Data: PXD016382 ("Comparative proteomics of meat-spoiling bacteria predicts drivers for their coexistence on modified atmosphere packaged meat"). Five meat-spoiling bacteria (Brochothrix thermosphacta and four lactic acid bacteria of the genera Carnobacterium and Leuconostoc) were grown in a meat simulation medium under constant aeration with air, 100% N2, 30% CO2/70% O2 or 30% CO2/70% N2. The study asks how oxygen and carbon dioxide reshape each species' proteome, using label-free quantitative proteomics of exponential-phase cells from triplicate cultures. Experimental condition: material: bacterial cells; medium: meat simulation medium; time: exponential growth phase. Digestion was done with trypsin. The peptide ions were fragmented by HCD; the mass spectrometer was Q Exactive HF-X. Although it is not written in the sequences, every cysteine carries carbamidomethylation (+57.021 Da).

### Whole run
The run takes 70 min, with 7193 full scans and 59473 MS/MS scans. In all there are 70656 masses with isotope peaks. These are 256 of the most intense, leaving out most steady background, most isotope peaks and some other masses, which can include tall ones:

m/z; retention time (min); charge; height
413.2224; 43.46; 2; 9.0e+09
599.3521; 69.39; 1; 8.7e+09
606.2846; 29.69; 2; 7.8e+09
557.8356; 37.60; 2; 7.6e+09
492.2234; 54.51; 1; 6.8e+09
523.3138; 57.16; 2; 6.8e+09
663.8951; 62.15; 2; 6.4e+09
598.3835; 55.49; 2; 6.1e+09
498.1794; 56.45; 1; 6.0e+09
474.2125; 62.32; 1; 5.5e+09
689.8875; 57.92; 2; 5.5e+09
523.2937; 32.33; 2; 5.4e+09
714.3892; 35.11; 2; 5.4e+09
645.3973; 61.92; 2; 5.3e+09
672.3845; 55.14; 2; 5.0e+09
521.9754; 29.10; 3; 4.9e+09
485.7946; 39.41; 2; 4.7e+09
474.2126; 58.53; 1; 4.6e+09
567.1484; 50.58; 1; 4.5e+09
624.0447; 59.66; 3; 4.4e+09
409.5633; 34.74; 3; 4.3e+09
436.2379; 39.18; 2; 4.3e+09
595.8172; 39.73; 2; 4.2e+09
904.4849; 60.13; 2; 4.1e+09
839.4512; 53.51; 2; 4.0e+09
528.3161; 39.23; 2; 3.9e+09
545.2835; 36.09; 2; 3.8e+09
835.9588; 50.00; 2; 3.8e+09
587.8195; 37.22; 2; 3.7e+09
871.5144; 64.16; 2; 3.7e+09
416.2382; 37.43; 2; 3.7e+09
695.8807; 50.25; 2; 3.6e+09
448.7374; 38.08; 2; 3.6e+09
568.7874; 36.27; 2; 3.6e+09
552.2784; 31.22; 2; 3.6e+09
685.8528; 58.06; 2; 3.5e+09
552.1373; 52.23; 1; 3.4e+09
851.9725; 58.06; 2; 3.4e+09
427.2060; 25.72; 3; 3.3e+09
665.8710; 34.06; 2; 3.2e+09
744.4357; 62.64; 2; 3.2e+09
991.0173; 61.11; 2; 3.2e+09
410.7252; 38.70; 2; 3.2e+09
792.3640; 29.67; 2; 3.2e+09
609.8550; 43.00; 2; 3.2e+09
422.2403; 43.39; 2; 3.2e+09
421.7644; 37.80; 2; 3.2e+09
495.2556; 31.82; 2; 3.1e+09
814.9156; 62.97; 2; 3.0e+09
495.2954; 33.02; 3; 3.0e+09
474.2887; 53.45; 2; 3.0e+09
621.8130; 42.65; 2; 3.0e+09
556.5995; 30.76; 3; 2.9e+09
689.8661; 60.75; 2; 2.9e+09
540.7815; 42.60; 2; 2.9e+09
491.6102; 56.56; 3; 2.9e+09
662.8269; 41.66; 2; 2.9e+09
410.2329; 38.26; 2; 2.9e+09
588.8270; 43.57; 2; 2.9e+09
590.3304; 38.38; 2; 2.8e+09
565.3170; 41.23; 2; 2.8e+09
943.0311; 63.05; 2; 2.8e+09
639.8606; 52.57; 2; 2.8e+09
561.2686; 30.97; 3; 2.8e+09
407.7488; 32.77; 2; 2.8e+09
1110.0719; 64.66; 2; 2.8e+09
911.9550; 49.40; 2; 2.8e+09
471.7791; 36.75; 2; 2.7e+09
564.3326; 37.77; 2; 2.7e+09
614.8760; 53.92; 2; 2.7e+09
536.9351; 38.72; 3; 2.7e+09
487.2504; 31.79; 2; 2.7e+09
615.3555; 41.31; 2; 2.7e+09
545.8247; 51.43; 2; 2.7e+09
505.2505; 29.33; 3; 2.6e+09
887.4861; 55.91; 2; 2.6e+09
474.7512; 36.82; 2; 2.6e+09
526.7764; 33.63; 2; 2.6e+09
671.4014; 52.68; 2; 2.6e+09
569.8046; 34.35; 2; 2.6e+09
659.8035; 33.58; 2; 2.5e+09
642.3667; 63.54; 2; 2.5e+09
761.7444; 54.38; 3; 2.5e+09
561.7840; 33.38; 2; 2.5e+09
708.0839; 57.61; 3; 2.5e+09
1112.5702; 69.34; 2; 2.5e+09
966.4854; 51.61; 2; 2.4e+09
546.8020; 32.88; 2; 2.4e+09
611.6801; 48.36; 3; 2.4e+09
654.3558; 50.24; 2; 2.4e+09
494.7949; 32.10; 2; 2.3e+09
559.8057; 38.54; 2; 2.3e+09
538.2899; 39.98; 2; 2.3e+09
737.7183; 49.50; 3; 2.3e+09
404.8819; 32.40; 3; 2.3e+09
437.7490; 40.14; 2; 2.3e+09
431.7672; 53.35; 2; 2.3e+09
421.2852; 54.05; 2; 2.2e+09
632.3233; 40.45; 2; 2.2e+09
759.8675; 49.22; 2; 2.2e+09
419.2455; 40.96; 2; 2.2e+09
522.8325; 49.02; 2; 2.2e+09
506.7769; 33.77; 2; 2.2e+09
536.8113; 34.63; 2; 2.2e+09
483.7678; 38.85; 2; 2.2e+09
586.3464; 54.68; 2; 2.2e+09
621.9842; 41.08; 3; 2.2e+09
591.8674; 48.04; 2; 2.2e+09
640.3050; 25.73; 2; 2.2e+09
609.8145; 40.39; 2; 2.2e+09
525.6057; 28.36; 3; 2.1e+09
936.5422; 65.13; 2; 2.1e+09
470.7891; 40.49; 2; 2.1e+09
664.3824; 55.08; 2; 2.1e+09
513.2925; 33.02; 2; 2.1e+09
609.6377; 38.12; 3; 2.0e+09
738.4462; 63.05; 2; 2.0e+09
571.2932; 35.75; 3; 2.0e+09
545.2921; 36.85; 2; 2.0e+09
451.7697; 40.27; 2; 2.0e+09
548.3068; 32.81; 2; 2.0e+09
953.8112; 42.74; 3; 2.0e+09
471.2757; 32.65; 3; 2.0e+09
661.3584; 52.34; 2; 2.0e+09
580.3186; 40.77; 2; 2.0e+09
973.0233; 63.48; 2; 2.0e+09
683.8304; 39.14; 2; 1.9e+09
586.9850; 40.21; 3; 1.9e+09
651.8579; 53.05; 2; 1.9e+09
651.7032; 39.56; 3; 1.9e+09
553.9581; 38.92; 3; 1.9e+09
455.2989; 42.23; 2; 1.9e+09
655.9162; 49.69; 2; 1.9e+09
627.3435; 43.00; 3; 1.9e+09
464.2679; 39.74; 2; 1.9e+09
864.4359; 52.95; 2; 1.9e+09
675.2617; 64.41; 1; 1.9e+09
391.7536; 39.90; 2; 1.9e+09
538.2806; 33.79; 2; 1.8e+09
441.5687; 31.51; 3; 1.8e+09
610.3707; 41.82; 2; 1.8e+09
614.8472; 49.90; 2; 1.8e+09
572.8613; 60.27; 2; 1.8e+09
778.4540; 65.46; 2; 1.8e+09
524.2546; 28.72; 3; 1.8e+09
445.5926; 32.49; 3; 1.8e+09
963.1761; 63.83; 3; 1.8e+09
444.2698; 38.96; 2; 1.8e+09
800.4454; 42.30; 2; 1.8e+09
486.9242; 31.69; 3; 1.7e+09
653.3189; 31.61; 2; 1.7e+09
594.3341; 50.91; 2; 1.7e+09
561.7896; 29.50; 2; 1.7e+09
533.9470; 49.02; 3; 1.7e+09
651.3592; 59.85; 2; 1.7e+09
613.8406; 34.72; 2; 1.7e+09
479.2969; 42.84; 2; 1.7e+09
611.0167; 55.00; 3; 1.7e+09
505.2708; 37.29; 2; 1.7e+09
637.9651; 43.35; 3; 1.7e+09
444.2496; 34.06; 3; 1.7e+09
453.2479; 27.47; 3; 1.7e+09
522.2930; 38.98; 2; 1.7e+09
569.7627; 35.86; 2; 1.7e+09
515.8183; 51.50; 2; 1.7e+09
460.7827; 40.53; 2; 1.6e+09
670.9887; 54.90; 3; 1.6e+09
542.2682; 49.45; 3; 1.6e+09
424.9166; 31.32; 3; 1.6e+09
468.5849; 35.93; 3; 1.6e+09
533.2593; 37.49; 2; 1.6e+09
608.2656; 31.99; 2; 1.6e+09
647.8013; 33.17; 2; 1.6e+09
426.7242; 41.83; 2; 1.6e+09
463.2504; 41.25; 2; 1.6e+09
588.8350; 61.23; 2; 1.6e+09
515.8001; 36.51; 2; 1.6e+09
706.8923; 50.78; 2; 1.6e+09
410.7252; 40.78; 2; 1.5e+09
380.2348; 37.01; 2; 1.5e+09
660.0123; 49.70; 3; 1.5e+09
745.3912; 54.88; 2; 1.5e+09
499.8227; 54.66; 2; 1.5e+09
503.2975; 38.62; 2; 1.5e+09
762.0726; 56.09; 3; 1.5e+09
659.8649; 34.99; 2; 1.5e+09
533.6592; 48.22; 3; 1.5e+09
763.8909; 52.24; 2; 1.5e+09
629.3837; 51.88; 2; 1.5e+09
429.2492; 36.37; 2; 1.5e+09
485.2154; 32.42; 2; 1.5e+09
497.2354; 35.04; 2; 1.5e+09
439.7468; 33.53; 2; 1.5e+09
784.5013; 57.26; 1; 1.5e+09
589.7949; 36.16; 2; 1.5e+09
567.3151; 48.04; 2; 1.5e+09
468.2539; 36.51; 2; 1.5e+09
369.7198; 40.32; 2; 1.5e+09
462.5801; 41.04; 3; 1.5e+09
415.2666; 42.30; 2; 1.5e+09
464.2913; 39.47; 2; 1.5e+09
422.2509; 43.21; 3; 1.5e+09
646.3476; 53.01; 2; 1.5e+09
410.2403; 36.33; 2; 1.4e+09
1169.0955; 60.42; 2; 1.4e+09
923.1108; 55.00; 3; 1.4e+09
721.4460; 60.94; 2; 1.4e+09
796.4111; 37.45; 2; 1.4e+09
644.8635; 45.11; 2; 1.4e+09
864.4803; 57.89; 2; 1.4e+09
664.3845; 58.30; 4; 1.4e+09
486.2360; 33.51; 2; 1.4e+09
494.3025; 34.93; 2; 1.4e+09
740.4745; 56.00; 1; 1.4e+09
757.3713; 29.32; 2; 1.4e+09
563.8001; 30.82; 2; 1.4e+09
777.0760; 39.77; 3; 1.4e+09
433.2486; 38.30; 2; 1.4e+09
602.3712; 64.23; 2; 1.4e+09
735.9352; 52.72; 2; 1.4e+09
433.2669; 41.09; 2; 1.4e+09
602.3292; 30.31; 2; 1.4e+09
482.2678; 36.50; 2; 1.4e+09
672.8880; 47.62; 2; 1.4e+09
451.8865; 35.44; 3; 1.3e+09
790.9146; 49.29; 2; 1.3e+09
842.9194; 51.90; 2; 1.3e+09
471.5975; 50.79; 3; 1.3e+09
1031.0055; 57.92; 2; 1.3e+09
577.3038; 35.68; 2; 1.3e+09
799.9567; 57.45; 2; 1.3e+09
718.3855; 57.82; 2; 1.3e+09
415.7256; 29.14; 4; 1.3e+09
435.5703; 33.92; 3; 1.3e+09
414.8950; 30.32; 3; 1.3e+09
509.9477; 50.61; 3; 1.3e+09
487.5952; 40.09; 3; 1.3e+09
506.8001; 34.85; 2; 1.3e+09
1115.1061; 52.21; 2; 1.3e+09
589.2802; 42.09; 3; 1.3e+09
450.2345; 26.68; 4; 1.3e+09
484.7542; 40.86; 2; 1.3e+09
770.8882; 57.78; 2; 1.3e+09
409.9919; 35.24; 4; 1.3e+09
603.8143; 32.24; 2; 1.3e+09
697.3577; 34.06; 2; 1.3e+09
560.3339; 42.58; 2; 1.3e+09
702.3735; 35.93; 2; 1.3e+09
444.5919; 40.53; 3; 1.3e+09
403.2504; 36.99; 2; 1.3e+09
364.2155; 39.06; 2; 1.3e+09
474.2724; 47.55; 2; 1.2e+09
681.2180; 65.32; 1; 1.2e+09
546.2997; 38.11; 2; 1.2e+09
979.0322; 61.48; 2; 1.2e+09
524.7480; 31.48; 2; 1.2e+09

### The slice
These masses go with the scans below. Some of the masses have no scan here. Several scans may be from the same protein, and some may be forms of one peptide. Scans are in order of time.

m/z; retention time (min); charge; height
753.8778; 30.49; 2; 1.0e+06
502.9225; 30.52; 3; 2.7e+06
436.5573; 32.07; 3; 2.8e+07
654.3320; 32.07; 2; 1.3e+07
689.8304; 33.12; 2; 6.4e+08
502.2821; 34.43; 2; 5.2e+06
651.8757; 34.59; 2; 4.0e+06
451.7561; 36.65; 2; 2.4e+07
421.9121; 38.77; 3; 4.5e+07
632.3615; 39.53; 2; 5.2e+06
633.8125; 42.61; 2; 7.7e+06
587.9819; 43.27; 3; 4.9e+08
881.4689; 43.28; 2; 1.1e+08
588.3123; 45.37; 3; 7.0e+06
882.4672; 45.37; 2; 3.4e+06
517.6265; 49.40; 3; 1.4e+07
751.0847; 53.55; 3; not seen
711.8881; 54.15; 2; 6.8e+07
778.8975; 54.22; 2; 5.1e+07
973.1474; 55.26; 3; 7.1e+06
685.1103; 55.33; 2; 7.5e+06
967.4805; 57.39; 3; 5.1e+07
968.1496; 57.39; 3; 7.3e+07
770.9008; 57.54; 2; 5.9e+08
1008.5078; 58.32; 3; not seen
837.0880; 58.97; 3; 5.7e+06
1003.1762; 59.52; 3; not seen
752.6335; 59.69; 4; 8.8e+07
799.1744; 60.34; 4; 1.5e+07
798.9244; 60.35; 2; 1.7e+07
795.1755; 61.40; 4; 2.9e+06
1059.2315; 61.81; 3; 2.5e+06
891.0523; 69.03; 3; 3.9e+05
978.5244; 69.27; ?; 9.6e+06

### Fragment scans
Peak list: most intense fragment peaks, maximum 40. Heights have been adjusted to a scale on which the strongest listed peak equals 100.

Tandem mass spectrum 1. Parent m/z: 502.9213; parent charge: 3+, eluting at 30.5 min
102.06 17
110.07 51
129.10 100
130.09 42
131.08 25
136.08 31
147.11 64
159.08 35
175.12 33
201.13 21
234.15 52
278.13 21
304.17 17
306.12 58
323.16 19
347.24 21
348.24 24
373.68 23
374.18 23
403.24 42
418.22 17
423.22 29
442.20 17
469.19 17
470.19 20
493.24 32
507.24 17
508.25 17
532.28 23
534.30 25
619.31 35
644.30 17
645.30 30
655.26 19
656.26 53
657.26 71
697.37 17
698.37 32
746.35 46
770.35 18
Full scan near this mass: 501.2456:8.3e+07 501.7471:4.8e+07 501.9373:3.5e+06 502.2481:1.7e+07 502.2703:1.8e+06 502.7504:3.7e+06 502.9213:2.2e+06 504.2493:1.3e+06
Best match: KITVEDSDSEVER
Match confidence: 90%
Other candidates: none
Source protein: Phosphoenolpyruvate-protein phosphotransferase (ptsP, A0A5F0N0H4)
Assignments: 102.06 = immonium E, 175.12 = y1, 304.17 = y2, 403.24 = y3, 532.28 = y4, 619.31 = y5

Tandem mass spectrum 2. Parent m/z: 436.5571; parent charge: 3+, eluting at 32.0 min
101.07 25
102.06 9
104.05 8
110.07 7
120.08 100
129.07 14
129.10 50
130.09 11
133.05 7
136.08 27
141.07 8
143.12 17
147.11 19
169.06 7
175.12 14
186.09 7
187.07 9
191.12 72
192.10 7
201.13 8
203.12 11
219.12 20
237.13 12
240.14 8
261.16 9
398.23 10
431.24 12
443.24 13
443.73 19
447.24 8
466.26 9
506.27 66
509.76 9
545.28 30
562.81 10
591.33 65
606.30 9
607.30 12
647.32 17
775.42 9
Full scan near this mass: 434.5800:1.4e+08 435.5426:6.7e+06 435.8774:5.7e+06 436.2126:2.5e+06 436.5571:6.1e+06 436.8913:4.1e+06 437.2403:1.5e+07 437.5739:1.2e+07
Best match: AFADQKAEWNK
Match confidence: 99%
Other candidates: none
Source protein: Phosphoenolpyruvate-protein phosphotransferase (ptsP, A0A5F0N0H4)
Assignments: 101.07 = immonium Q, 102.06 = immonium E, 120.08 = immonium F, 129.10 = y1-H2O, 130.09 = y1-NH3, 147.11 = y1, 187.07 = internal-AD, 191.12 = a2, 219.12 = b2, 261.16 = y2, 443.24 = y7-H2O++, 443.73 = y7-NH3++, 447.24 = y3, 509.76 = y8++, 545.28 = y9++, 647.32 = y5, 775.42 = y6

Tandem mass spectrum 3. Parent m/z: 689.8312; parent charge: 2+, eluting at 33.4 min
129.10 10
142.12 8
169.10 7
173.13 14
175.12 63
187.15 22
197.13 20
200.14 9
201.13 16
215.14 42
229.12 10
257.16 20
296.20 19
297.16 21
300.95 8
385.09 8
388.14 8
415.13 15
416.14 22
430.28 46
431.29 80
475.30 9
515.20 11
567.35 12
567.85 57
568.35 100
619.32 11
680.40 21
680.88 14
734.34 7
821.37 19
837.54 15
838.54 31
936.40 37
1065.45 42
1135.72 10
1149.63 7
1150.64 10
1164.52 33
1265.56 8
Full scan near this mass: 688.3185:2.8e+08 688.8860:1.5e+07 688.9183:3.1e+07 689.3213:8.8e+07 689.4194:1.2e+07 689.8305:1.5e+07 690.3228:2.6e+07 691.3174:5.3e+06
Best match: ITVEDSDSEVER
Match confidence: 99%
Other candidates: none
Source protein: Phosphoenolpyruvate-protein phosphotransferase (ptsP, A0A5F0N0H4)
Assignments: 175.12 = y1, 187.15 = a2, 197.13 = b2-H2O, 215.14 = b2, 296.20 = b3-H2O, 619.32 = y5, 734.34 = y6, 821.37 = y7, 936.40 = y8, 1065.45 = y9, 1164.52 = y10, 1265.56 = y11

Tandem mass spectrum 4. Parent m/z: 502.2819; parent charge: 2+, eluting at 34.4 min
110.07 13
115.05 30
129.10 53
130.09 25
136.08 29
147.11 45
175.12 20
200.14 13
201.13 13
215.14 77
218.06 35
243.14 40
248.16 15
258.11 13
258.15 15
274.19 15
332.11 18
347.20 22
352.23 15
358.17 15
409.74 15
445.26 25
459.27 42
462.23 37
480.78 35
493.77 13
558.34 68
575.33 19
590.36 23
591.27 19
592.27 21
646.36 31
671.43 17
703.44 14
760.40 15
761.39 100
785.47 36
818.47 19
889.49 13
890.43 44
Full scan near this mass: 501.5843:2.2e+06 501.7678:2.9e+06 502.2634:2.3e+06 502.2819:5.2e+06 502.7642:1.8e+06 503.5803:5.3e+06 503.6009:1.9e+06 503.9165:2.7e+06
Best match: (+43.01)-AADIKDVTK
Match confidence: 85%
Other candidates: none
Source protein: Phosphoenolpyruvate-protein phosphotransferase (ptsP, A0A5F0N0H4)
Assignments: 115.05 = b1, 129.10 = y1-H2O, 130.09 = y1-NH3, 147.11 = y1, 248.16 = y2, 352.23 = y6++, 409.74 = y7++, 445.26 = y8++, 493.77 = p-NH3++, 590.36 = y5, 703.44 = y6, 818.47 = y7

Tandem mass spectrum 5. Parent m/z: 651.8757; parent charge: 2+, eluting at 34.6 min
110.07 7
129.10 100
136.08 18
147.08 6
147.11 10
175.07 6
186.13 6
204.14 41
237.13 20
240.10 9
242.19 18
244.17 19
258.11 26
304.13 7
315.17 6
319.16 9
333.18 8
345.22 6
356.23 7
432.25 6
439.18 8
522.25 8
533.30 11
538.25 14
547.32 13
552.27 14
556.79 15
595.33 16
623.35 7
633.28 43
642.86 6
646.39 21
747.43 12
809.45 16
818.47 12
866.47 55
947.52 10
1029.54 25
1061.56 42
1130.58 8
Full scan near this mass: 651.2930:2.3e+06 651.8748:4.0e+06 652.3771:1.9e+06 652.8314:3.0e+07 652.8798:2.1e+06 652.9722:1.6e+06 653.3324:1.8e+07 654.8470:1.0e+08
Best match: LKNEATITLDGK
Match confidence: 99%
Other candidates: none
Source protein: Phosphoenolpyruvate-protein phosphotransferase (ptsP, A0A5F0N0H4)
Assignments: 129.10 = y1-H2O, 147.11 = y1, 186.13 = y2-H2O, 204.14 = y2, 242.19 = b2, 319.16 = y3, 356.23 = b3, 432.25 = y4, 533.30 = y5, 595.33 = y11++, 646.39 = y6, 747.43 = y7, 818.47 = y8, 947.52 = y9, 1061.56 = y10
Likely also present: SSTYGYVTTTPK (2+, m/z 652.83): 175.07 = b2, 244.17 = y2, 345.22 = y3, 547.32 = y5, 809.45 = y7, 866.47 = y8, 1029.54 = y9, 1130.58 = y10

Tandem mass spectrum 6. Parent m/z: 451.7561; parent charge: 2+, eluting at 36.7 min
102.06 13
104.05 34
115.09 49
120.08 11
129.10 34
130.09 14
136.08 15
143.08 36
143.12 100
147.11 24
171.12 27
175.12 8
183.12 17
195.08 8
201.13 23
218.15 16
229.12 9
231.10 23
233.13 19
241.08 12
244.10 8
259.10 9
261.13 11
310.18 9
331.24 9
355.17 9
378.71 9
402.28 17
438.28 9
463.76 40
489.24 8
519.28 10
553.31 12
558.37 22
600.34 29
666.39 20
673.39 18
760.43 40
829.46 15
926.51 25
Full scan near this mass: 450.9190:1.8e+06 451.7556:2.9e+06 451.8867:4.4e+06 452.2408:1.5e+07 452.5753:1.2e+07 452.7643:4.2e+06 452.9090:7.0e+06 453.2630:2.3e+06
Best match: AASDGVAIAK
Match confidence: 99%
Other candidates: none
Source protein: Phosphoenolpyruvate-protein phosphotransferase (ptsP, A0A5F0N0H4)
Assignments: 115.09 = a2, 129.10 = y1-H2O, 130.09 = y1-NH3, 143.08 = b2, 147.11 = y1, 201.13 = y2-NH3, 218.15 = y2, 331.24 = y3, 402.28 = y4, 558.37 = y6, 673.39 = y7, 760.43 = y8

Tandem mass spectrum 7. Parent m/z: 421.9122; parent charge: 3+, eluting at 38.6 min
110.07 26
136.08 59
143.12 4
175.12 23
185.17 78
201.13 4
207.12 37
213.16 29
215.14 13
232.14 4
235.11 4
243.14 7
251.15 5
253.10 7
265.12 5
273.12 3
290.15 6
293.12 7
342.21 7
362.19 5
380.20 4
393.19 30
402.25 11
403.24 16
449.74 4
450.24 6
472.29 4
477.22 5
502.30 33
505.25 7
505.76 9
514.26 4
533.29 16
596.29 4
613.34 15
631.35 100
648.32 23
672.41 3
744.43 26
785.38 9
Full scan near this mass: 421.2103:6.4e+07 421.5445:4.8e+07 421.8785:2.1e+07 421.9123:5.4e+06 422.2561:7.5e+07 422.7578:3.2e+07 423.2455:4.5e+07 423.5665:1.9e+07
Best match: HIELAANIGTPK
Match confidence: 60%
Other candidates: none
Source protein: Phosphoenolpyruvate-protein phosphotransferase (ptsP, A0A5F0N0H4), if the peptide is right
Assignments: 110.07 = immonium H, 251.15 = b2, 362.19 = b3-H2O, 380.20 = b3

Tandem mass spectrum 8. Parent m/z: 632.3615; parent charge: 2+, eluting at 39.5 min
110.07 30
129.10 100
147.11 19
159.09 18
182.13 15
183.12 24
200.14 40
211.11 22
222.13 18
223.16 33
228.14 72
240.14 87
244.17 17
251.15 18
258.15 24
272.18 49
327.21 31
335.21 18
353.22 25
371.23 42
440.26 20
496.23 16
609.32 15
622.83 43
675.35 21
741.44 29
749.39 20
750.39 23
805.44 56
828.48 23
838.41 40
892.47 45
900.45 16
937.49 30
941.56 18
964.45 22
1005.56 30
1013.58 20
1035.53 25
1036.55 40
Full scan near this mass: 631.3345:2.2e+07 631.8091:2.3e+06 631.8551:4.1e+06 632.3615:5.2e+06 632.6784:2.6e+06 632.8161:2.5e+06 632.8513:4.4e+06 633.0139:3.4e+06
Best match: EKLSPVLAM(+15.99)MK selected as M+1
Match confidence: 80%
Other candidates: none
Source protein: Aldehyde-alcohol dehydrogenase (CKN69_12380, A0A2R8A1J6), if the peptide is right
Assignments: 129.10 = y1-H2O, 147.11 = y1, 240.14 = b2-H2O, 258.15 = b2, 353.22 = b3-H2O, 371.23 = b3, 440.26 = b4-H2O, 496.23 = y4, 609.32 = y5, 741.44 = y7-CH4SO, 805.44 = y7, 828.48 = y8-CH4SO, 892.47 = y8, 941.56 = y9-CH4SO, 1005.56 = y9
Likely also present: VQVVYGGADISR (2+, m/z 632.35): 228.14 = b2, 327.21 = b3, 675.35 = y7, 838.41 = y8, 937.49 = y9, 1036.55 = y10

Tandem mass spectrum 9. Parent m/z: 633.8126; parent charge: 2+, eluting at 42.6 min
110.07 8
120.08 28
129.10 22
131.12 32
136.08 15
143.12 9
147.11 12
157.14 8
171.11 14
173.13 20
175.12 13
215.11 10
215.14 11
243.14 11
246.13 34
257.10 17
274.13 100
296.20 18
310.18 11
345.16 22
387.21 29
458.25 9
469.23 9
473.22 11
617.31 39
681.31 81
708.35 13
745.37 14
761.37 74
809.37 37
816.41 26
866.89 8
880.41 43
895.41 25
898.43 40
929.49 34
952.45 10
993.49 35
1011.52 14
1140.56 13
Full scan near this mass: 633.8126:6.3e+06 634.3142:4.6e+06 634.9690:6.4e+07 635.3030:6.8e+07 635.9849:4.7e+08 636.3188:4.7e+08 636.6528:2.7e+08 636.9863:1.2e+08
Best match: ICLAQPDM(+15.99)FR
Match confidence: 99%
Other candidates: none
Source protein: Phosphoenolpyruvate-protein phosphotransferase (ptsP, A0A5F0N0H4)
Assignments: 120.08 = immonium F, 175.12 = y1, 246.13 = a2, 274.13 = b2, 345.16 = internal-CLA, 387.21 = b3, 458.25 = b4, 469.23 = y3, 473.22 = internal-CLAQ, 617.31 = y5-CH4SO, 681.31 = y5, 745.37 = y6-CH4SO, 809.37 = y6, 816.41 = y7-CH4SO, 880.41 = y7, 929.49 = y8-CH4SO, 993.49 = y8

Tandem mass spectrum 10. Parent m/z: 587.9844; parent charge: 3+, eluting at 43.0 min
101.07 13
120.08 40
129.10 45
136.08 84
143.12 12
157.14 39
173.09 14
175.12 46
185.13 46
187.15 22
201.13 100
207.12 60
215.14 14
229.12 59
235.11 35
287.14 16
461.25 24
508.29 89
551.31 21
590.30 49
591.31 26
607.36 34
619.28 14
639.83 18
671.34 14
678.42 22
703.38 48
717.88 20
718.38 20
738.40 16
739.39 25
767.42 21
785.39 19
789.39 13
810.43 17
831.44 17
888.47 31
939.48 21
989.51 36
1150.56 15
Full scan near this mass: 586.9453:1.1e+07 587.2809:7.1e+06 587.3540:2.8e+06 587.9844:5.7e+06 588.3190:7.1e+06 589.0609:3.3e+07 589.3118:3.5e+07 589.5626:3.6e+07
Best match: DLVGVKDNGGEAVGLYR
Match confidence: 90%
Other candidates: none
Source protein: Phosphoenolpyruvate-protein phosphotransferase (ptsP, A0A5F0N0H4)
Assignments: 136.08 = immonium Y, 175.12 = y1, 201.13 = a2, 229.12 = b2, 461.25 = y9++, 508.29 = y4, 607.36 = y5, 639.83 = y12++, 717.88 = y14++, 718.38 = y14++ iso1, 767.42 = y15++, 1150.56 = y11

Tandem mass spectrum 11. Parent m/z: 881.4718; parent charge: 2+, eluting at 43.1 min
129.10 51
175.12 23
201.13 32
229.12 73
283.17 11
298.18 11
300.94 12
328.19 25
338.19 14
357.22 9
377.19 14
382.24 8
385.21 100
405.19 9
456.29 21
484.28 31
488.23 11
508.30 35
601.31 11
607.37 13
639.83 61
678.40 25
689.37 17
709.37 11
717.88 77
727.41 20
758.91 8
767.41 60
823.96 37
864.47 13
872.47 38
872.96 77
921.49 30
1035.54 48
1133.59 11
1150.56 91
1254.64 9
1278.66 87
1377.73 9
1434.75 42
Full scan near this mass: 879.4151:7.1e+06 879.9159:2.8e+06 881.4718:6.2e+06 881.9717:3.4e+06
The same neutral mass as scan 10, in a different charge state and at about the same time. Shared peaks include that scan's b2, y1, y4, y5, y11, y12++, y14++ and y15++.
Best match: DLVGVKDNGGEAVGLYR
Match confidence: 99%
Other candidates: none
Source protein: Phosphoenolpyruvate-protein phosphotransferase (ptsP, A0A5F0N0H4)
Assignments: 175.12 = y1, 201.13 = a2, 229.12 = b2, 328.19 = b3, 338.19 = y2, 357.22 = a4, 385.21 = b4, 456.29 = a5, 484.28 = b5, 508.30 = y4, 607.37 = y5, 639.83 = y12++, 678.40 = y6, 689.37 = y13++, 709.37 = y14-NH3++, 717.88 = y14++, 727.41 = b7, 758.91 = y15-NH3++, 767.41 = y15++, 823.96 = y16++, 864.47 = y8, 872.47 = p-H2O++, 872.96 = p-NH3++, 921.49 = y9, 1035.54 = y10, 1150.56 = y11, 1254.64 = b13, 1278.66 = y12, 1377.73 = y13, 1434.75 = y14

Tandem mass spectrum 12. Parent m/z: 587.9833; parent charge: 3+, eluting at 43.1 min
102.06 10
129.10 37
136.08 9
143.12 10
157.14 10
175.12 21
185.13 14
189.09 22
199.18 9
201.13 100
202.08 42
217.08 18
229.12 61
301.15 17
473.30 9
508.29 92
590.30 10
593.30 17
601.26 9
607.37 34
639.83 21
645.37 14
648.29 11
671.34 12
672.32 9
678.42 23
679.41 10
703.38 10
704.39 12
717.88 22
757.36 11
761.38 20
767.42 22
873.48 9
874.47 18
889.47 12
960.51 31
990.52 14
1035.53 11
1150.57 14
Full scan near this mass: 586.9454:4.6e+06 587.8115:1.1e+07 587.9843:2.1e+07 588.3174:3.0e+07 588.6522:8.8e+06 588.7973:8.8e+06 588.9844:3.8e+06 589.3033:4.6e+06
The same neutral mass as scan 11, at another charge and at about the same time. Shared peaks include that scan's y1, y4, y5, y10, y11, y12++, y14++ and y15++.
Best match: DLVGVKDNGGEAVGLYR
Match confidence: 99%
Other candidates: none
Source protein: Phosphoenolpyruvate-protein phosphotransferase (ptsP, A0A5F0N0H4)
Assignments: 102.06 = immonium E, 136.08 = immonium Y, 175.12 = y1, 201.13 = a2, 229.12 = b2, 508.29 = y4, 607.37 = y5, 639.83 = y12++, 717.88 = y14++, 767.42 = y15++, 1035.53 = y10, 1150.57 = y11

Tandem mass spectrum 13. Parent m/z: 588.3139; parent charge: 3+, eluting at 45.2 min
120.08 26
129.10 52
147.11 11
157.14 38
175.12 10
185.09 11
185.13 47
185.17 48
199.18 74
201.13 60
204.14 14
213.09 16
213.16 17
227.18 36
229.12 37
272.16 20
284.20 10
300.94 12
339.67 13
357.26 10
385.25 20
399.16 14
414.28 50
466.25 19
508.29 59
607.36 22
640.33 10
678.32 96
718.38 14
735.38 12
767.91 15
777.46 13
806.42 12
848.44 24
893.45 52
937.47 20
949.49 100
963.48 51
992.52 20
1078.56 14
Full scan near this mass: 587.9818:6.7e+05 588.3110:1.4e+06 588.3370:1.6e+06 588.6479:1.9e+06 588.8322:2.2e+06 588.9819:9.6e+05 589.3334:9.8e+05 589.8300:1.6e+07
Compared with scan 10, the neutral mass is about 0.99 Da heavier. Shared peaks include that scan's b2, y1, y4 and y5. Shifted by that mass, divided by the ion's charge: that scan's y12++ to 640.33, y14++ to 718.38, y15++ to 767.91.
Best match: DLVGVKDN(+0.98)GGEAVGLYR
Match confidence: 80%
Other candidates: none
Source protein: Phosphoenolpyruvate-protein phosphotransferase (ptsP, A0A5F0N0H4), if the peptide is right
Assignments: 175.12 = y1, 201.13 = a2, 229.12 = b2, 508.29 = y4, 607.36 = y5, 640.33 = y12++, 718.38 = y14++, 767.91 = y15++

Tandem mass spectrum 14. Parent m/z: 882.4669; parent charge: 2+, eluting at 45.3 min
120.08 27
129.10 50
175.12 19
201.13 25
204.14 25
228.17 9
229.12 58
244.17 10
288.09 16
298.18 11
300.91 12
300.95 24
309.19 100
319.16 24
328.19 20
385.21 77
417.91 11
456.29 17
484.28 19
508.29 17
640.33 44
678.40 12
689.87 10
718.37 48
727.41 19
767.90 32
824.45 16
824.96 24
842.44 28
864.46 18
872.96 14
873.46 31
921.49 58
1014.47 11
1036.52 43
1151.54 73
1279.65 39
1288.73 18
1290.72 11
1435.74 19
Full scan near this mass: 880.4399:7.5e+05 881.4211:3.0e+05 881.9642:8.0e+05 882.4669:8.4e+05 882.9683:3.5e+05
Best match: DLVGVKDN(+0.98)GGEAVGLYR selected as M+1
Match confidence: 90%
Other candidates: none
Source protein: Phosphoenolpyruvate-protein phosphotransferase (ptsP, A0A5F0N0H4)
Assignments: 175.12 = y1, 201.13 = a2, 228.17 = internal-VK, 229.12 = b2, 288.09 = internal-DN(+0.98)G, 328.19 = b3, 385.21 = b4, 456.29 = a5, 484.28 = b5, 508.29 = y4, 640.33 = y12++, 678.40 = y6, 689.87 = y13++, 718.37 = y14++, 727.41 = b7, 767.90 = y15++, 824.45 = y16++, 824.96 = y16++ iso1, 842.44 = b8, 864.46 = y8, 872.96 = p-H2O++, 873.46 = p-NH3++, 921.49 = y9, 1036.52 = y10, 1151.54 = y11, 1279.65 = y12, 1435.74 = y14

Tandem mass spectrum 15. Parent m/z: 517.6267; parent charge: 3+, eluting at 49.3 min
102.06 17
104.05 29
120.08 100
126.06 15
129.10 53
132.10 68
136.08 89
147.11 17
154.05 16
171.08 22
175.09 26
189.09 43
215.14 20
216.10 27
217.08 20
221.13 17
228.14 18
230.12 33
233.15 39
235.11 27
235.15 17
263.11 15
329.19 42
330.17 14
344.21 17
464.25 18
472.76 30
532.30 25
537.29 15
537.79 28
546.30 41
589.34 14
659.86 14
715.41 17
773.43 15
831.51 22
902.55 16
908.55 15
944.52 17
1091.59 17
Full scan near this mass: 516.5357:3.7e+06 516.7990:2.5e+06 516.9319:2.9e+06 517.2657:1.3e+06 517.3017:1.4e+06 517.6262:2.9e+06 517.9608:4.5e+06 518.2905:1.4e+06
Best match: KTKEEVTQFINTL
Match confidence: 90%
Other candidates: none
Source protein: Thioredoxin family protein (MX635_07410, A0AAW8RDD9)
Assignments: 102.06 = immonium E, 120.08 = immonium F, 132.10 = y1, 215.14 = y2-H2O, 216.10 = internal-NT, 228.14 = internal-IN, 230.12 = internal-TQ, 235.15 = b4-H2O++, 329.19 = y3-H2O, 330.17 = y3-NH3, 464.25 = b8-NH3++, 472.76 = b8++, 537.29 = b9-H2O++, 537.79 = b9-NH3++, 546.30 = b9++, 589.34 = y5-H2O, 659.86 = b11++, 715.41 = b6, 944.52 = b8, 1091.59 = b9

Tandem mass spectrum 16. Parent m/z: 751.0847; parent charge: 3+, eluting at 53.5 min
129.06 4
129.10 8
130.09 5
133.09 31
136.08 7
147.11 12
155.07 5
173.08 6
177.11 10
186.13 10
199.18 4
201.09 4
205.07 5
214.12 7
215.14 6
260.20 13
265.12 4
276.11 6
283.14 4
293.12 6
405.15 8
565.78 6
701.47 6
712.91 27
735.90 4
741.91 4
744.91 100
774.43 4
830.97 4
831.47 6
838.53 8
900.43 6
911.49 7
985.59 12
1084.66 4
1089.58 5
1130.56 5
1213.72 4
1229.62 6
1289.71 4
Best match: no peptide assigned

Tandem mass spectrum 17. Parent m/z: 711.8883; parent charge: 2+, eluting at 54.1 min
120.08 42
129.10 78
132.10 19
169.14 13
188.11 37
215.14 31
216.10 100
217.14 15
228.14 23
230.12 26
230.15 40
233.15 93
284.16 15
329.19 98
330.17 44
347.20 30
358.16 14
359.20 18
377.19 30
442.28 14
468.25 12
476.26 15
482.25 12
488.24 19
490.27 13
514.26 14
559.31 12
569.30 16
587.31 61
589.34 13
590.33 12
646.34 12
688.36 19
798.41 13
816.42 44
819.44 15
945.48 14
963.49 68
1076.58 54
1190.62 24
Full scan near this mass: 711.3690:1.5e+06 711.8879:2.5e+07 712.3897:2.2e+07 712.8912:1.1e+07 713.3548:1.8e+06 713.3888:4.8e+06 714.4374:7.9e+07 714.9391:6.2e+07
Compared with scan 15, this peptide measures about 128.10 Da lighter. The peaks in common include scan 15's y1. Shifted by that mass, divided by the ion's charge: scan 15's b6 to 587.31 (b5 here), b8 to 816.42 (b7 here), b9 to 963.49 (b8 here), b9++ to 482.25 (b8++ here).
Best match: TKEEVTQFINTL
Match confidence: 99%
Other candidates: none
Source protein: Thioredoxin family protein (MX635_07410, A0AAW8RDD9)
Assignments: 120.08 = immonium F, 132.10 = y1, 188.11 = internal-NT-CO, 215.14 = y2-H2O, 216.10 = internal-NT, 228.14 = internal-IN, 230.12 = internal-TQ, 230.15 = b2, 233.15 = y2, 329.19 = y3-H2O, 330.17 = y3-NH3, 347.20 = y3, 358.16 = internal-EEV, 359.20 = b3, 377.19 = internal-TQF, 476.26 = internal-VTQF, 482.25 = b8++, 488.24 = b4, 490.27 = internal-TQFI, 559.31 = a5, 569.30 = b5-H2O, 587.31 = b5, 589.34 = y5-H2O, 590.33 = y5-NH3, 646.34 = b11++, 688.36 = b6, 798.41 = b7-H2O, 816.42 = b7, 819.44 = y7-NH3, 945.48 = b8-H2O, 963.49 = b8, 1076.58 = b9, 1190.62 = b10

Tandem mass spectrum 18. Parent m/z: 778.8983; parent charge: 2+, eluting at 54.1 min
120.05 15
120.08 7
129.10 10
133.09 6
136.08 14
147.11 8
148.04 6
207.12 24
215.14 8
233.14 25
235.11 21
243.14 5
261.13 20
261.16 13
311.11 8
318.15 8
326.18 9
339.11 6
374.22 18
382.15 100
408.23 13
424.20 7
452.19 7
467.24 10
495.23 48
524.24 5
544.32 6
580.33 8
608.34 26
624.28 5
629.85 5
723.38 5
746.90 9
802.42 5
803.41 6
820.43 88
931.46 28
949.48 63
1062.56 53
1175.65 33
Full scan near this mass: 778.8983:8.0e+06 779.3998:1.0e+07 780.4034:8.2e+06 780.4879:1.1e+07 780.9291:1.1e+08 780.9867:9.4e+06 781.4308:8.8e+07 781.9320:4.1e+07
Best match: AYM(+15.99)LIEPDLSFNK
Match confidence: 99%
Other candidates: none
Source protein: Phosphoenolpyruvate-protein phosphotransferase (ptsP, A0A5F0N0H4)
Assignments: 120.08 = immonium F, 129.10 = y1-H2O, 136.08 = immonium Y, 147.11 = y1, 207.12 = a2, 215.14 = internal-IE-CO, 233.14 = internal-M(+15.99)L-CO, 235.11 = b2, 243.14 = internal-IE, 261.13 = internal-M(+15.99)L, 261.16 = y2, 311.11 = internal-YM(+15.99), 318.15 = b3-CH4SO, 326.18 = internal-PDL, 374.22 = internal-M(+15.99)LI, 382.15 = b3, 408.23 = y3, 424.20 = internal-YM(+15.99)L, 467.24 = a4, 495.23 = b4, 544.32 = b5-CH4SO, 723.38 = y6, 746.90 = p-CH4SO++, 802.42 = y7-H2O, 803.41 = y7-NH3, 820.43 = y7, 931.46 = y8-H2O, 949.48 = y8, 1062.56 = y9, 1175.65 = y10

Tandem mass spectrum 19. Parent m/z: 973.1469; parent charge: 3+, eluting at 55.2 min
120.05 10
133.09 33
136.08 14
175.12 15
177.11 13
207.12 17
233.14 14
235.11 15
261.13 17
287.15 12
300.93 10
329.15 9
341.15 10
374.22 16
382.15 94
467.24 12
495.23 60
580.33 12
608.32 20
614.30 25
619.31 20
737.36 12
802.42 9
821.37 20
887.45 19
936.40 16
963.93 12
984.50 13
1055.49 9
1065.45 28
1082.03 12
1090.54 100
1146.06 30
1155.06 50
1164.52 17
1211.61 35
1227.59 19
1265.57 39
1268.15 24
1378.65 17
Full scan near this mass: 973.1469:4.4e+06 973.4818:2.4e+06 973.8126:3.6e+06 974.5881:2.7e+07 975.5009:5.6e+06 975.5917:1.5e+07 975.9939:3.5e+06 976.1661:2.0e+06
Best match: AYM(+15.99)LIEPDLSFNKITVEDSDSEVER selected as M+1
Match confidence: 99%
Other candidates: none
Source protein: Phosphoenolpyruvate-protein phosphotransferase (ptsP, A0A5F0N0H4)
Assignments: 136.08 = immonium Y, 175.12 = y1, 207.12 = a2, 233.14 = internal-M(+15.99)L-CO, 235.11 = b2, 261.13 = internal-M(+15.99)L, 374.22 = internal-M(+15.99)LI, 382.15 = b3, 467.24 = a4, 495.23 = b4, 580.33 = a5, 608.32 = b5, 619.31 = y5, 737.36 = b6, 821.37 = y7, 936.40 = y8, 984.50 = y17++, 1065.45 = y9, 1082.03 = y19-NH3++, 1090.54 = y19++, 1146.06 = y20-H2O++, 1155.06 = y20++, 1164.52 = y10, 1211.61 = y21++, 1265.57 = y11, 1268.15 = y22++, 1378.65 = y12

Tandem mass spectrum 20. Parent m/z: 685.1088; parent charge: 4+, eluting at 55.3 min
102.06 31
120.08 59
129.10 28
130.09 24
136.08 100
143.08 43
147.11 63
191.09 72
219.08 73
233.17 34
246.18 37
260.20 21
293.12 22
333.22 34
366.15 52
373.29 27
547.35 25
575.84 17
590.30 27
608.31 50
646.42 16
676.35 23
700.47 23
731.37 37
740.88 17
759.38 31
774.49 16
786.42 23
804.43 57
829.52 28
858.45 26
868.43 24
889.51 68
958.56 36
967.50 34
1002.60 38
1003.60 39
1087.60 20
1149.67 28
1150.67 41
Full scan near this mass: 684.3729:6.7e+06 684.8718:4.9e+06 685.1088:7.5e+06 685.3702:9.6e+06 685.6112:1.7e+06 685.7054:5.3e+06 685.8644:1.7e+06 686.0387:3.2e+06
Best match: VKDGDMIVIDGLEGDVLVHPADSDVK selected as M+1
Match confidence: 90%
Other candidates: none
Source protein: Phosphoenolpyruvate-protein phosphotransferase (ptsP, A0A5F0N0H4)
Assignments: 102.06 = immonium E, 129.10 = y1-H2O, 130.09 = y1-NH3, 147.11 = y1, 246.18 = y2, 676.35 = y13++, 731.37 = y7, 740.88 = y14++, 759.38 = b7, 858.45 = b8, 868.43 = y8, 967.50 = y9

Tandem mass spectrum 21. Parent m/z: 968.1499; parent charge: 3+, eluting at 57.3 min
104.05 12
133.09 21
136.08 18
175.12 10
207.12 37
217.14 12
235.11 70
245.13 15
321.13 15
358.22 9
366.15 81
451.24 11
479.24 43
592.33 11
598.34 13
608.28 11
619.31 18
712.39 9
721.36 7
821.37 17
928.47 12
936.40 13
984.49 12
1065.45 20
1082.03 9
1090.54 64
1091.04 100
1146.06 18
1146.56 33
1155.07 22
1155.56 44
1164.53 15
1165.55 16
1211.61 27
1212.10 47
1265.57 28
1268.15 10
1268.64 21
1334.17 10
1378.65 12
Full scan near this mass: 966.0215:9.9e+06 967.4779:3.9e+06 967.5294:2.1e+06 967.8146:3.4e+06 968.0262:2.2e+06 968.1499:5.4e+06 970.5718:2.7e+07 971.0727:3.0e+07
Best match: AYMLIEPDLSFNKITVEDSDSEVER selected as M+2
Match confidence: 98%
Other candidates: none
Source protein: Phosphoenolpyruvate-protein phosphotransferase (ptsP, A0A5F0N0H4)
Assignments: 104.05 = immonium M, 136.08 = immonium Y, 175.12 = y1, 207.12 = a2, 217.14 = internal-ML-CO, 235.11 = b2, 245.13 = internal-ML, 358.22 = internal-MLI, 366.15 = b3, 451.24 = a4, 479.24 = b4, 592.33 = b5, 619.31 = y5, 721.36 = b6, 821.37 = y7, 936.40 = y8, 984.49 = y17++, 1065.45 = y9, 1082.03 = y19-NH3++, 1090.54 = y19++, 1091.04 = y19++ iso1, 1155.07 = y20++, 1164.53 = y10, 1211.61 = y21++, 1212.10 = y21++ iso1, 1265.57 = y11, 1268.15 = y22++, 1268.64 = y22++ iso1, 1378.65 = y12

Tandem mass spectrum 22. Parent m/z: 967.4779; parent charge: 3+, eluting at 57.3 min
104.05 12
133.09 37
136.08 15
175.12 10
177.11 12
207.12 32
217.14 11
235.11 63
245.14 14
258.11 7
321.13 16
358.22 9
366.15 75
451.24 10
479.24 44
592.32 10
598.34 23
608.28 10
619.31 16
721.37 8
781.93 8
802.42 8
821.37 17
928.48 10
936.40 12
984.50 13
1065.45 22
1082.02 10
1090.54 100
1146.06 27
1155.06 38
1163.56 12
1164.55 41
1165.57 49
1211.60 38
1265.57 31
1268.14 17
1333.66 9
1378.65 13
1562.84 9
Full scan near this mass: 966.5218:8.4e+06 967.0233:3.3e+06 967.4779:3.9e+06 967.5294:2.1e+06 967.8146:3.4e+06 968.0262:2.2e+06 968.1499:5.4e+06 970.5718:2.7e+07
Against scan 3, the neutral mass is about 1521.76 Da heavier. Shared peaks include that scan's y1, y5, y7, y8, y9 and y11.
Best match: AYMLIEPDLSFNKITVEDSDSEVER
Match confidence: 99%
Other candidates: none
Source protein: Phosphoenolpyruvate-protein phosphotransferase (ptsP, A0A5F0N0H4)
Assignments: 104.05 = immonium M, 136.08 = immonium Y, 175.12 = y1, 207.12 = a2, 217.14 = internal-ML-CO, 235.11 = b2, 245.14 = internal-ML, 358.22 = internal-MLI, 366.15 = b3, 451.24 = a4, 479.24 = b4, 592.32 = b5, 619.31 = y5, 721.37 = b6, 821.37 = y7, 936.40 = y8, 984.50 = y17++, 1065.45 = y9, 1082.02 = y19-NH3++, 1090.54 = y19++, 1146.06 = y20-H2O++, 1155.06 = y20++, 1211.60 = y21++, 1265.57 = y11, 1268.14 = y22++, 1333.66 = y23++, 1378.65 = y12

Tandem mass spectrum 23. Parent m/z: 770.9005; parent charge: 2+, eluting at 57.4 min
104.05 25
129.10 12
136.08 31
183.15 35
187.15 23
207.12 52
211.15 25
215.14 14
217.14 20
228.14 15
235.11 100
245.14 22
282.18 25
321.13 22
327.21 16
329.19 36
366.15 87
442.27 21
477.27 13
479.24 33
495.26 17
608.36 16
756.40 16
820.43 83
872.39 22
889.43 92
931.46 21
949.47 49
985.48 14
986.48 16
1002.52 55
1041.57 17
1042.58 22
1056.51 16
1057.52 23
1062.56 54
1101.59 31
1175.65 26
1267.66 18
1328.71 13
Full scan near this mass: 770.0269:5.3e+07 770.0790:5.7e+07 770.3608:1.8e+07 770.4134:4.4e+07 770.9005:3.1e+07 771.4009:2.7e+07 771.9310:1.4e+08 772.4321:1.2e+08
Compared with scan 18, the neutral mass is about 16.00 Da lighter. Recurring here: scan 18's b2, y7, y8, y9 and y10. Moved by the same mass: that scan's b3 to 366.15, b4 to 479.24.
Best match: AYMLIEPDLSFNK
Match confidence: 99%
Other candidates: none
Source protein: Phosphoenolpyruvate-protein phosphotransferase (ptsP, A0A5F0N0H4)
Assignments: 104.05 = immonium M, 129.10 = y1-H2O, 136.08 = immonium Y, 207.12 = a2, 217.14 = internal-ML-CO, 235.11 = b2, 245.14 = internal-ML, 366.15 = b3, 479.24 = b4, 495.26 = y4, 820.43 = y7, 931.46 = y8-H2O, 949.47 = y8, 1062.56 = y9, 1175.65 = y10

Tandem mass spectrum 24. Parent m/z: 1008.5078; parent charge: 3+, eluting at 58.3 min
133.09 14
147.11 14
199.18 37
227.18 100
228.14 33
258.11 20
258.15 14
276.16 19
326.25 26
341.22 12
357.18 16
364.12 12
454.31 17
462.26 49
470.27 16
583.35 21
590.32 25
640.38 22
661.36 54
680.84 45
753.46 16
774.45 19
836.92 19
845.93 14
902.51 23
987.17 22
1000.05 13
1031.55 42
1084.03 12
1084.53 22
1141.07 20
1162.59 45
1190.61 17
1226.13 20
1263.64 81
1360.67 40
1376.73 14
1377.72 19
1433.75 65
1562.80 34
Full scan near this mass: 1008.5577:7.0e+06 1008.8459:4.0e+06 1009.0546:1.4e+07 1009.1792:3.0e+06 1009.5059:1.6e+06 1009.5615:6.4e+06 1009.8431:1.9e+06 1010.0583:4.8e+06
Best match: TM(+15.99)DIGGDKELPYLTLPHEMNPFLGYR
Match confidence: 60%
Other candidates: none
Source protein: Phosphoenolpyruvate-protein phosphotransferase (ptsP, A0A5F0N0H4), if the peptide is right
Assignments: 364.12 = b3, 680.84 = y11++, 1360.67 = y11

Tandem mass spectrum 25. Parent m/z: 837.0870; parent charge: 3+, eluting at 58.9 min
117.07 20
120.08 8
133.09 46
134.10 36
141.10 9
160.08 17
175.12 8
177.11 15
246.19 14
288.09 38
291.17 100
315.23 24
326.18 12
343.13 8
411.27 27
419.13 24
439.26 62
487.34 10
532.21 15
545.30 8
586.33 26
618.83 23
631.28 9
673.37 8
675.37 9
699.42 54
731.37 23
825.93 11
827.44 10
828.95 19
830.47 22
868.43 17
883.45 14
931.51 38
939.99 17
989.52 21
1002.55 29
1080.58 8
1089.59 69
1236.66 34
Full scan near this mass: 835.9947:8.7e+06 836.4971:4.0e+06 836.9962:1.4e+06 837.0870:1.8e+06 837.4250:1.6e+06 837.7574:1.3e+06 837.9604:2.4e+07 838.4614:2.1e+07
Best match: DGDMIVIDGLEGDVLVHPADSDVK
Match confidence: 90%
Other candidates: none
Source protein: Phosphoenolpyruvate-protein phosphotransferase (ptsP, A0A5F0N0H4)
Assignments: 246.19 = y2, 288.09 = b3, 419.13 = b4, 532.21 = b5, 631.28 = b6, 731.37 = y7, 825.93 = y16++, 868.43 = y8, 883.45 = y17++, 939.99 = y18++, 989.52 = y19++, 1080.58 = y10

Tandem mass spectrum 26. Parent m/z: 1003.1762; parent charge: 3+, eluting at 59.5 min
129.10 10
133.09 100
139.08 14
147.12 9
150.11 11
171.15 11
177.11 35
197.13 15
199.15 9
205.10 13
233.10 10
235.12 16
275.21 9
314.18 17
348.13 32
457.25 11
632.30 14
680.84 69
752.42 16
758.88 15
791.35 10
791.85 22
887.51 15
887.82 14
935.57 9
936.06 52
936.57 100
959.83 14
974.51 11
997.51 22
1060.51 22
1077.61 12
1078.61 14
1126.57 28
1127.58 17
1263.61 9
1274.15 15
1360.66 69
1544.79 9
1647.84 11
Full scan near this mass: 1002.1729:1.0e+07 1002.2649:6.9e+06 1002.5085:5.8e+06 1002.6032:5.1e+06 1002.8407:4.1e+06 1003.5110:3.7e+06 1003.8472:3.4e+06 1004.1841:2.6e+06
Best match: TMDIGGDKELPYLTLPHEMNPFLGYR
Match confidence: 90%
Other candidates: none
Source protein: Phosphoenolpyruvate-protein phosphotransferase (ptsP, A0A5F0N0H4)
Assignments: 205.10 = a2, 233.10 = b2, 348.13 = b3, 632.30 = y10++, 680.84 = y11++, 752.42 = y6, 758.88 = b14-H2O++, 974.51 = y16++, 997.51 = y8, 1060.51 = b10, 1126.57 = y9, 1263.61 = y10, 1274.15 = y22++, 1360.66 = y11, 1647.84 = b15

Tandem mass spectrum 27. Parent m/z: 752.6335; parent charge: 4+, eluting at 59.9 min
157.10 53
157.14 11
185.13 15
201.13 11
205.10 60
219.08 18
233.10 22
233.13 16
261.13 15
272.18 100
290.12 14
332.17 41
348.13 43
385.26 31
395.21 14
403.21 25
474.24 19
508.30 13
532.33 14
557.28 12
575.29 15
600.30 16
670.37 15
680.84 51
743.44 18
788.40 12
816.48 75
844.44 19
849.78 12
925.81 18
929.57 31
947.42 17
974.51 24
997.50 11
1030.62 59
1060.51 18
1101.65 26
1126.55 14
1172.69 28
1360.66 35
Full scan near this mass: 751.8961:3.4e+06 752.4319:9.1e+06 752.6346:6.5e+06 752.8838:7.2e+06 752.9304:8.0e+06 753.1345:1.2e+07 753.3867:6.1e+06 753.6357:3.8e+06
The same neutral mass as scan 26, at another charge and at about the same time. Recurring here: scan 26's b2, b3, b10, y8, y9, y11, y11++ and y16++.
Best match: TMDIGGDKELPYLTLPHEMNPFLGYR
Match confidence: 90%
Other candidates: none
Source protein: Phosphoenolpyruvate-protein phosphotransferase (ptsP, A0A5F0N0H4)
Assignments: 205.10 = a2, 233.10 = b2, 348.13 = b3, 395.21 = y3, 508.30 = y4, 680.84 = y11++, 844.44 = y14++, 849.78 = y22+++, 925.81 = y24+++, 947.42 = b9, 974.51 = y16++, 997.50 = y8, 1060.51 = b10, 1126.55 = y9, 1360.66 = y11
Likely also present: AIM(+15.99)AATLGNLFIPR (2+, m/z 752.43): 185.13 = b2, 272.18 = y2, 332.17 = b3, 385.26 = y3, 403.21 = b4, 474.24 = b5, 532.33 = y4, 575.29 = b6, 816.48 = y7, 929.57 = y8, 1030.62 = y9, 1101.65 = y10, 1172.69 = y11

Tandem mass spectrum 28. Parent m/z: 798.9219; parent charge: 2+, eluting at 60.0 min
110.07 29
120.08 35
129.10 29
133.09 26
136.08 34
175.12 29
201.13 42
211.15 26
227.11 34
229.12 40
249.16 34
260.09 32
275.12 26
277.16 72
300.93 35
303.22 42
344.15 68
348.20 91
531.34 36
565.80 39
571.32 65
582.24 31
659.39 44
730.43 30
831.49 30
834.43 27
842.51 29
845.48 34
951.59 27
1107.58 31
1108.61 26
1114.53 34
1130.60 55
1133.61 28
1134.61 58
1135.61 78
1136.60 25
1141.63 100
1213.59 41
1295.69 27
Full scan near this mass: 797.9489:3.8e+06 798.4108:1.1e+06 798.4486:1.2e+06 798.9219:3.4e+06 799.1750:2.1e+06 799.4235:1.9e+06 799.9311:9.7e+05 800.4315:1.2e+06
Best match: HDLTPSDTAQLDRK
Match confidence: 75%
Other candidates: none
Source protein: Phosphoenolpyruvate-protein phosphotransferase (ptsP, A0A5F0N0H4), if the peptide is right
Assignments: 110.07 = immonium H, 129.10 = y1-H2O, 303.22 = y2, 531.34 = y4, 565.80 = y10++, 659.39 = y5, 730.43 = y6, 831.49 = y7, 1130.60 = y10

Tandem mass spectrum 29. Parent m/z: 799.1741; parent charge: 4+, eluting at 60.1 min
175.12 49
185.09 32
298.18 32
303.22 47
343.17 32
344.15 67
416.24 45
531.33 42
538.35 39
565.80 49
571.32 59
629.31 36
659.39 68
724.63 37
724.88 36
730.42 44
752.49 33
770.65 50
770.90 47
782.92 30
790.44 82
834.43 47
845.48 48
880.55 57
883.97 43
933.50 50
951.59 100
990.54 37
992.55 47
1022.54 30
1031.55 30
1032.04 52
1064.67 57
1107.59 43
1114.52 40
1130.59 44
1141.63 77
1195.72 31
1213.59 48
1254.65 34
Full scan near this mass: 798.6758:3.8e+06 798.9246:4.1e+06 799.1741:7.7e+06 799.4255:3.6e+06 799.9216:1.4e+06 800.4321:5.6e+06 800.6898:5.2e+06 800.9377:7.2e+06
Best match: LPSPSM(+15.99)INEEVIVVAHDLTPSDTAQLDRK selected as M+2
Match confidence: 85%
Other candidates: none
Source protein: Phosphoenolpyruvate-protein phosphotransferase (ptsP, A0A5F0N0H4)
Assignments: 298.18 = b3, 303.22 = y2, 416.24 = y7++, 531.33 = y4, 565.80 = y10++, 629.31 = b6, 659.39 = y5, 834.43 = y15++, 883.97 = y16++, 933.50 = y17++, 1022.54 = b19-H2O++, 1031.55 = b19++, 1032.04 = b19++ iso1, 1114.52 = b10, 1130.59 = y10, 1213.59 = b11

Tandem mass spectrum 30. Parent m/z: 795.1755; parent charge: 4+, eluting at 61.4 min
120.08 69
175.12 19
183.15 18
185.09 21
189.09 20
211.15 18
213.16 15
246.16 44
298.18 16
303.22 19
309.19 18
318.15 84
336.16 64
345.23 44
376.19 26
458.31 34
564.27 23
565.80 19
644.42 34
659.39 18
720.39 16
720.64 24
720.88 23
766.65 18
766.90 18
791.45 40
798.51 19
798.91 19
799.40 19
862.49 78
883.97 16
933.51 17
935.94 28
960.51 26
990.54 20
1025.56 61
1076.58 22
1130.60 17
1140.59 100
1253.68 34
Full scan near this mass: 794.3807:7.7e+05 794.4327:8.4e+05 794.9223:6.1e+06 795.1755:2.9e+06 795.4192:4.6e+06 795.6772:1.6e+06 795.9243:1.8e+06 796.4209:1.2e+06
Best match: LPSPSMINEEVIVVAHDLTPSDTAQLDRK selected as M+2
Match confidence: 85%
Other candidates: none
Source protein: Phosphoenolpyruvate-protein phosphotransferase (ptsP, A0A5F0N0H4)
Assignments: 183.15 = a2, 211.15 = b2, 298.18 = b3, 303.22 = y2, 565.80 = y10++, 659.39 = y5, 720.39 = y26++++, 720.64 = y26++++ iso1, 798.91 = y14++, 883.97 = y16++, 933.51 = y17++, 1130.60 = y10

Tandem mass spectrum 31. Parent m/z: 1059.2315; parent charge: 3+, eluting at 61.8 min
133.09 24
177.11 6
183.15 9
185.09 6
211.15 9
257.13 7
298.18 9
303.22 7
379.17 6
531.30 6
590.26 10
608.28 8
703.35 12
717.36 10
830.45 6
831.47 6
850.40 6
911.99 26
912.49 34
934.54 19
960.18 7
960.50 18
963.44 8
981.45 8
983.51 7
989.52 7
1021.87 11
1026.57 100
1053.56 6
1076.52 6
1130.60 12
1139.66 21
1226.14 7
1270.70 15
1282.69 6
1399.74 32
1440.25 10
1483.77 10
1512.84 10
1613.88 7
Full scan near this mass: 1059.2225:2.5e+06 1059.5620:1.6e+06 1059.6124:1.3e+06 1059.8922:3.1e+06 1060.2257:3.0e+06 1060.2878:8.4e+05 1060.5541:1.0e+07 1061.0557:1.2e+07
Best match: LPSPSMINEEVIVVAHDLTPSDTAQLDRK
Match confidence: 60%
Other candidates: none
Source protein: Phosphoenolpyruvate-protein phosphotransferase (ptsP, A0A5F0N0H4), if the peptide is right
Assignments: 183.15 = a2, 211.15 = b2, 298.18 = b3, 303.22 = y2, 831.47 = y7, 1053.56 = p-NH3+++, 1130.60 = y10

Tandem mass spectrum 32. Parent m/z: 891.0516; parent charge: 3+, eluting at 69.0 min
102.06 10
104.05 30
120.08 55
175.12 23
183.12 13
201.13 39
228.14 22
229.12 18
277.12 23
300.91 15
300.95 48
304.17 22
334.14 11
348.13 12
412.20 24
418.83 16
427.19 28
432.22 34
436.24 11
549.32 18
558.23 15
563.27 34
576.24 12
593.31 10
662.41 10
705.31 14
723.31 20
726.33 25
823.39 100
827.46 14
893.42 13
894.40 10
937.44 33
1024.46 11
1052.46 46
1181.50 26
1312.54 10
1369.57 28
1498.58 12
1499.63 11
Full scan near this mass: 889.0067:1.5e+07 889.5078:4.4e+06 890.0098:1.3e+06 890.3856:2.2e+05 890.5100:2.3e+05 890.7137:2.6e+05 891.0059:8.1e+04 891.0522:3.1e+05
Best match: EVTDMFIGMFEGMEDNPYMQER selected as M+2
Match confidence: 99%
Other candidates: none
Source protein: Phosphoenolpyruvate-protein phosphotransferase (ptsP, A0A5F0N0H4)
Assignments: 102.06 = a1, 104.05 = immonium M, 120.08 = immonium F, 175.12 = y1, 201.13 = a2, 229.12 = b2, 277.12 = internal-FE, 304.17 = y2, 334.14 = internal-FEG, 348.13 = internal-TDM, 412.20 = y6++, 427.19 = b4-H2O, 432.22 = y3, 558.23 = b5-H2O, 563.27 = y4, 576.24 = b5, 723.31 = b6, 726.33 = y5, 823.39 = y6, 893.42 = b8, 937.44 = y7, 1024.46 = b9, 1052.46 = y8, 1181.50 = y9, 1312.54 = y10, 1369.57 = y11

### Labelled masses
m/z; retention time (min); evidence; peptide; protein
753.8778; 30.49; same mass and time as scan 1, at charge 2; KITVEDSDSEVER; ptsP
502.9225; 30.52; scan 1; KITVEDSDSEVER; ptsP
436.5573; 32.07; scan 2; AFADQKAEWNK; ptsP
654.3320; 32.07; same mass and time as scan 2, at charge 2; AFADQKAEWNK; ptsP
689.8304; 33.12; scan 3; ITVEDSDSEVER; ptsP
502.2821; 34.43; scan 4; (+43.01)-AADIKDVTK; ptsP
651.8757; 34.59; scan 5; LKNEATITLDGK; ptsP
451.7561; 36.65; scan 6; AASDGVAIAK; ptsP
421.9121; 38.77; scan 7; HIELAANIGTPK (uncertain); ptsP, if the peptide is right
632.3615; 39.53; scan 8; EKLSPVLAM(+15.99)MK selected as M+1 (uncertain); Aldehyde-alcohol dehydrogenase (A0A2R8A1J6), if the peptide is right
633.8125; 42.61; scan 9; ICLAQPDM(+15.99)FR; ptsP
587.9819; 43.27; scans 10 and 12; DLVGVKDNGGEAVGLYR; ptsP
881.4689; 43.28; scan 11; DLVGVKDNGGEAVGLYR; ptsP
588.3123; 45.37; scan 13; DLVGVKDN(+0.98)GGEAVGLYR (uncertain); ptsP, if the peptide is right
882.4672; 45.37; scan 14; DLVGVKDN(+0.98)GGEAVGLYR selected as M+1; ptsP
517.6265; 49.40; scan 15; KTKEEVTQFINTL; Thioredoxin family protein (A0AAW8RDD9)
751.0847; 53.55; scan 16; unknown; -
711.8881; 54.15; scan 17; TKEEVTQFINTL; Thioredoxin family protein (A0AAW8RDD9)
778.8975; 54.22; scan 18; AYM(+15.99)LIEPDLSFNK; ptsP
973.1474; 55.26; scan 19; AYM(+15.99)LIEPDLSFNKITVEDSDSEVER selected as M+1; ptsP
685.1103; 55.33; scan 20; VKDGDMIVIDGLEGDVLVHPADSDVK selected as M+1; ptsP
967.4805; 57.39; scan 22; AYMLIEPDLSFNKITVEDSDSEVER; ptsP
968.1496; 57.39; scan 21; AYMLIEPDLSFNKITVEDSDSEVER selected as M+2; ptsP
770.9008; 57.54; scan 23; AYMLIEPDLSFNK; ptsP
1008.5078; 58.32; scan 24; TM(+15.99)DIGGDKELPYLTLPHEMNPFLGYR (uncertain); ptsP, if the peptide is right
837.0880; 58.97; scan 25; DGDMIVIDGLEGDVLVHPADSDVK; ptsP
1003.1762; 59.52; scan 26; TMDIGGDKELPYLTLPHEMNPFLGYR; ptsP
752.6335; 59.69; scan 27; TMDIGGDKELPYLTLPHEMNPFLGYR; ptsP
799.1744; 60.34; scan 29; LPSPSM(+15.99)INEEVIVVAHDLTPSDTAQLDRK selected as M+2; ptsP
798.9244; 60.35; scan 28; HDLTPSDTAQLDRK (uncertain); ptsP, if the peptide is right
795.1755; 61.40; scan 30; LPSPSMINEEVIVVAHDLTPSDTAQLDRK selected as M+2; ptsP
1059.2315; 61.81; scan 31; LPSPSMINEEVIVVAHDLTPSDTAQLDRK (uncertain); ptsP, if the peptide is right
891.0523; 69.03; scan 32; EVTDMFIGMFEGMEDNPYMQER selected as M+2; ptsP
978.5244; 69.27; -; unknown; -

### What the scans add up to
- Scans 1, 2, 3, 4, 5, 6, 9, 10, 11, 12, 14, 18, 19, 20, 21, 22, 23, 25, 26, 27, 29, 30 and 32: 15 peptides of Phosphoenolpyruvate-protein phosphotransferase (ptsP, A0A5F0N0H4). These scans cover residues 9-43, 107-137, 148-176, 214-239, 247-269, 282-298, 335-360 and 364-373 of its 573 residues. Scans 7, 13, 24, 28 and 31 may belong here too.
- Scans 15 and 17: 2 peptides of Thioredoxin family protein (MX635_07410, A0AAW8RDD9). These scans cover residues 91-103 of its 103 residues.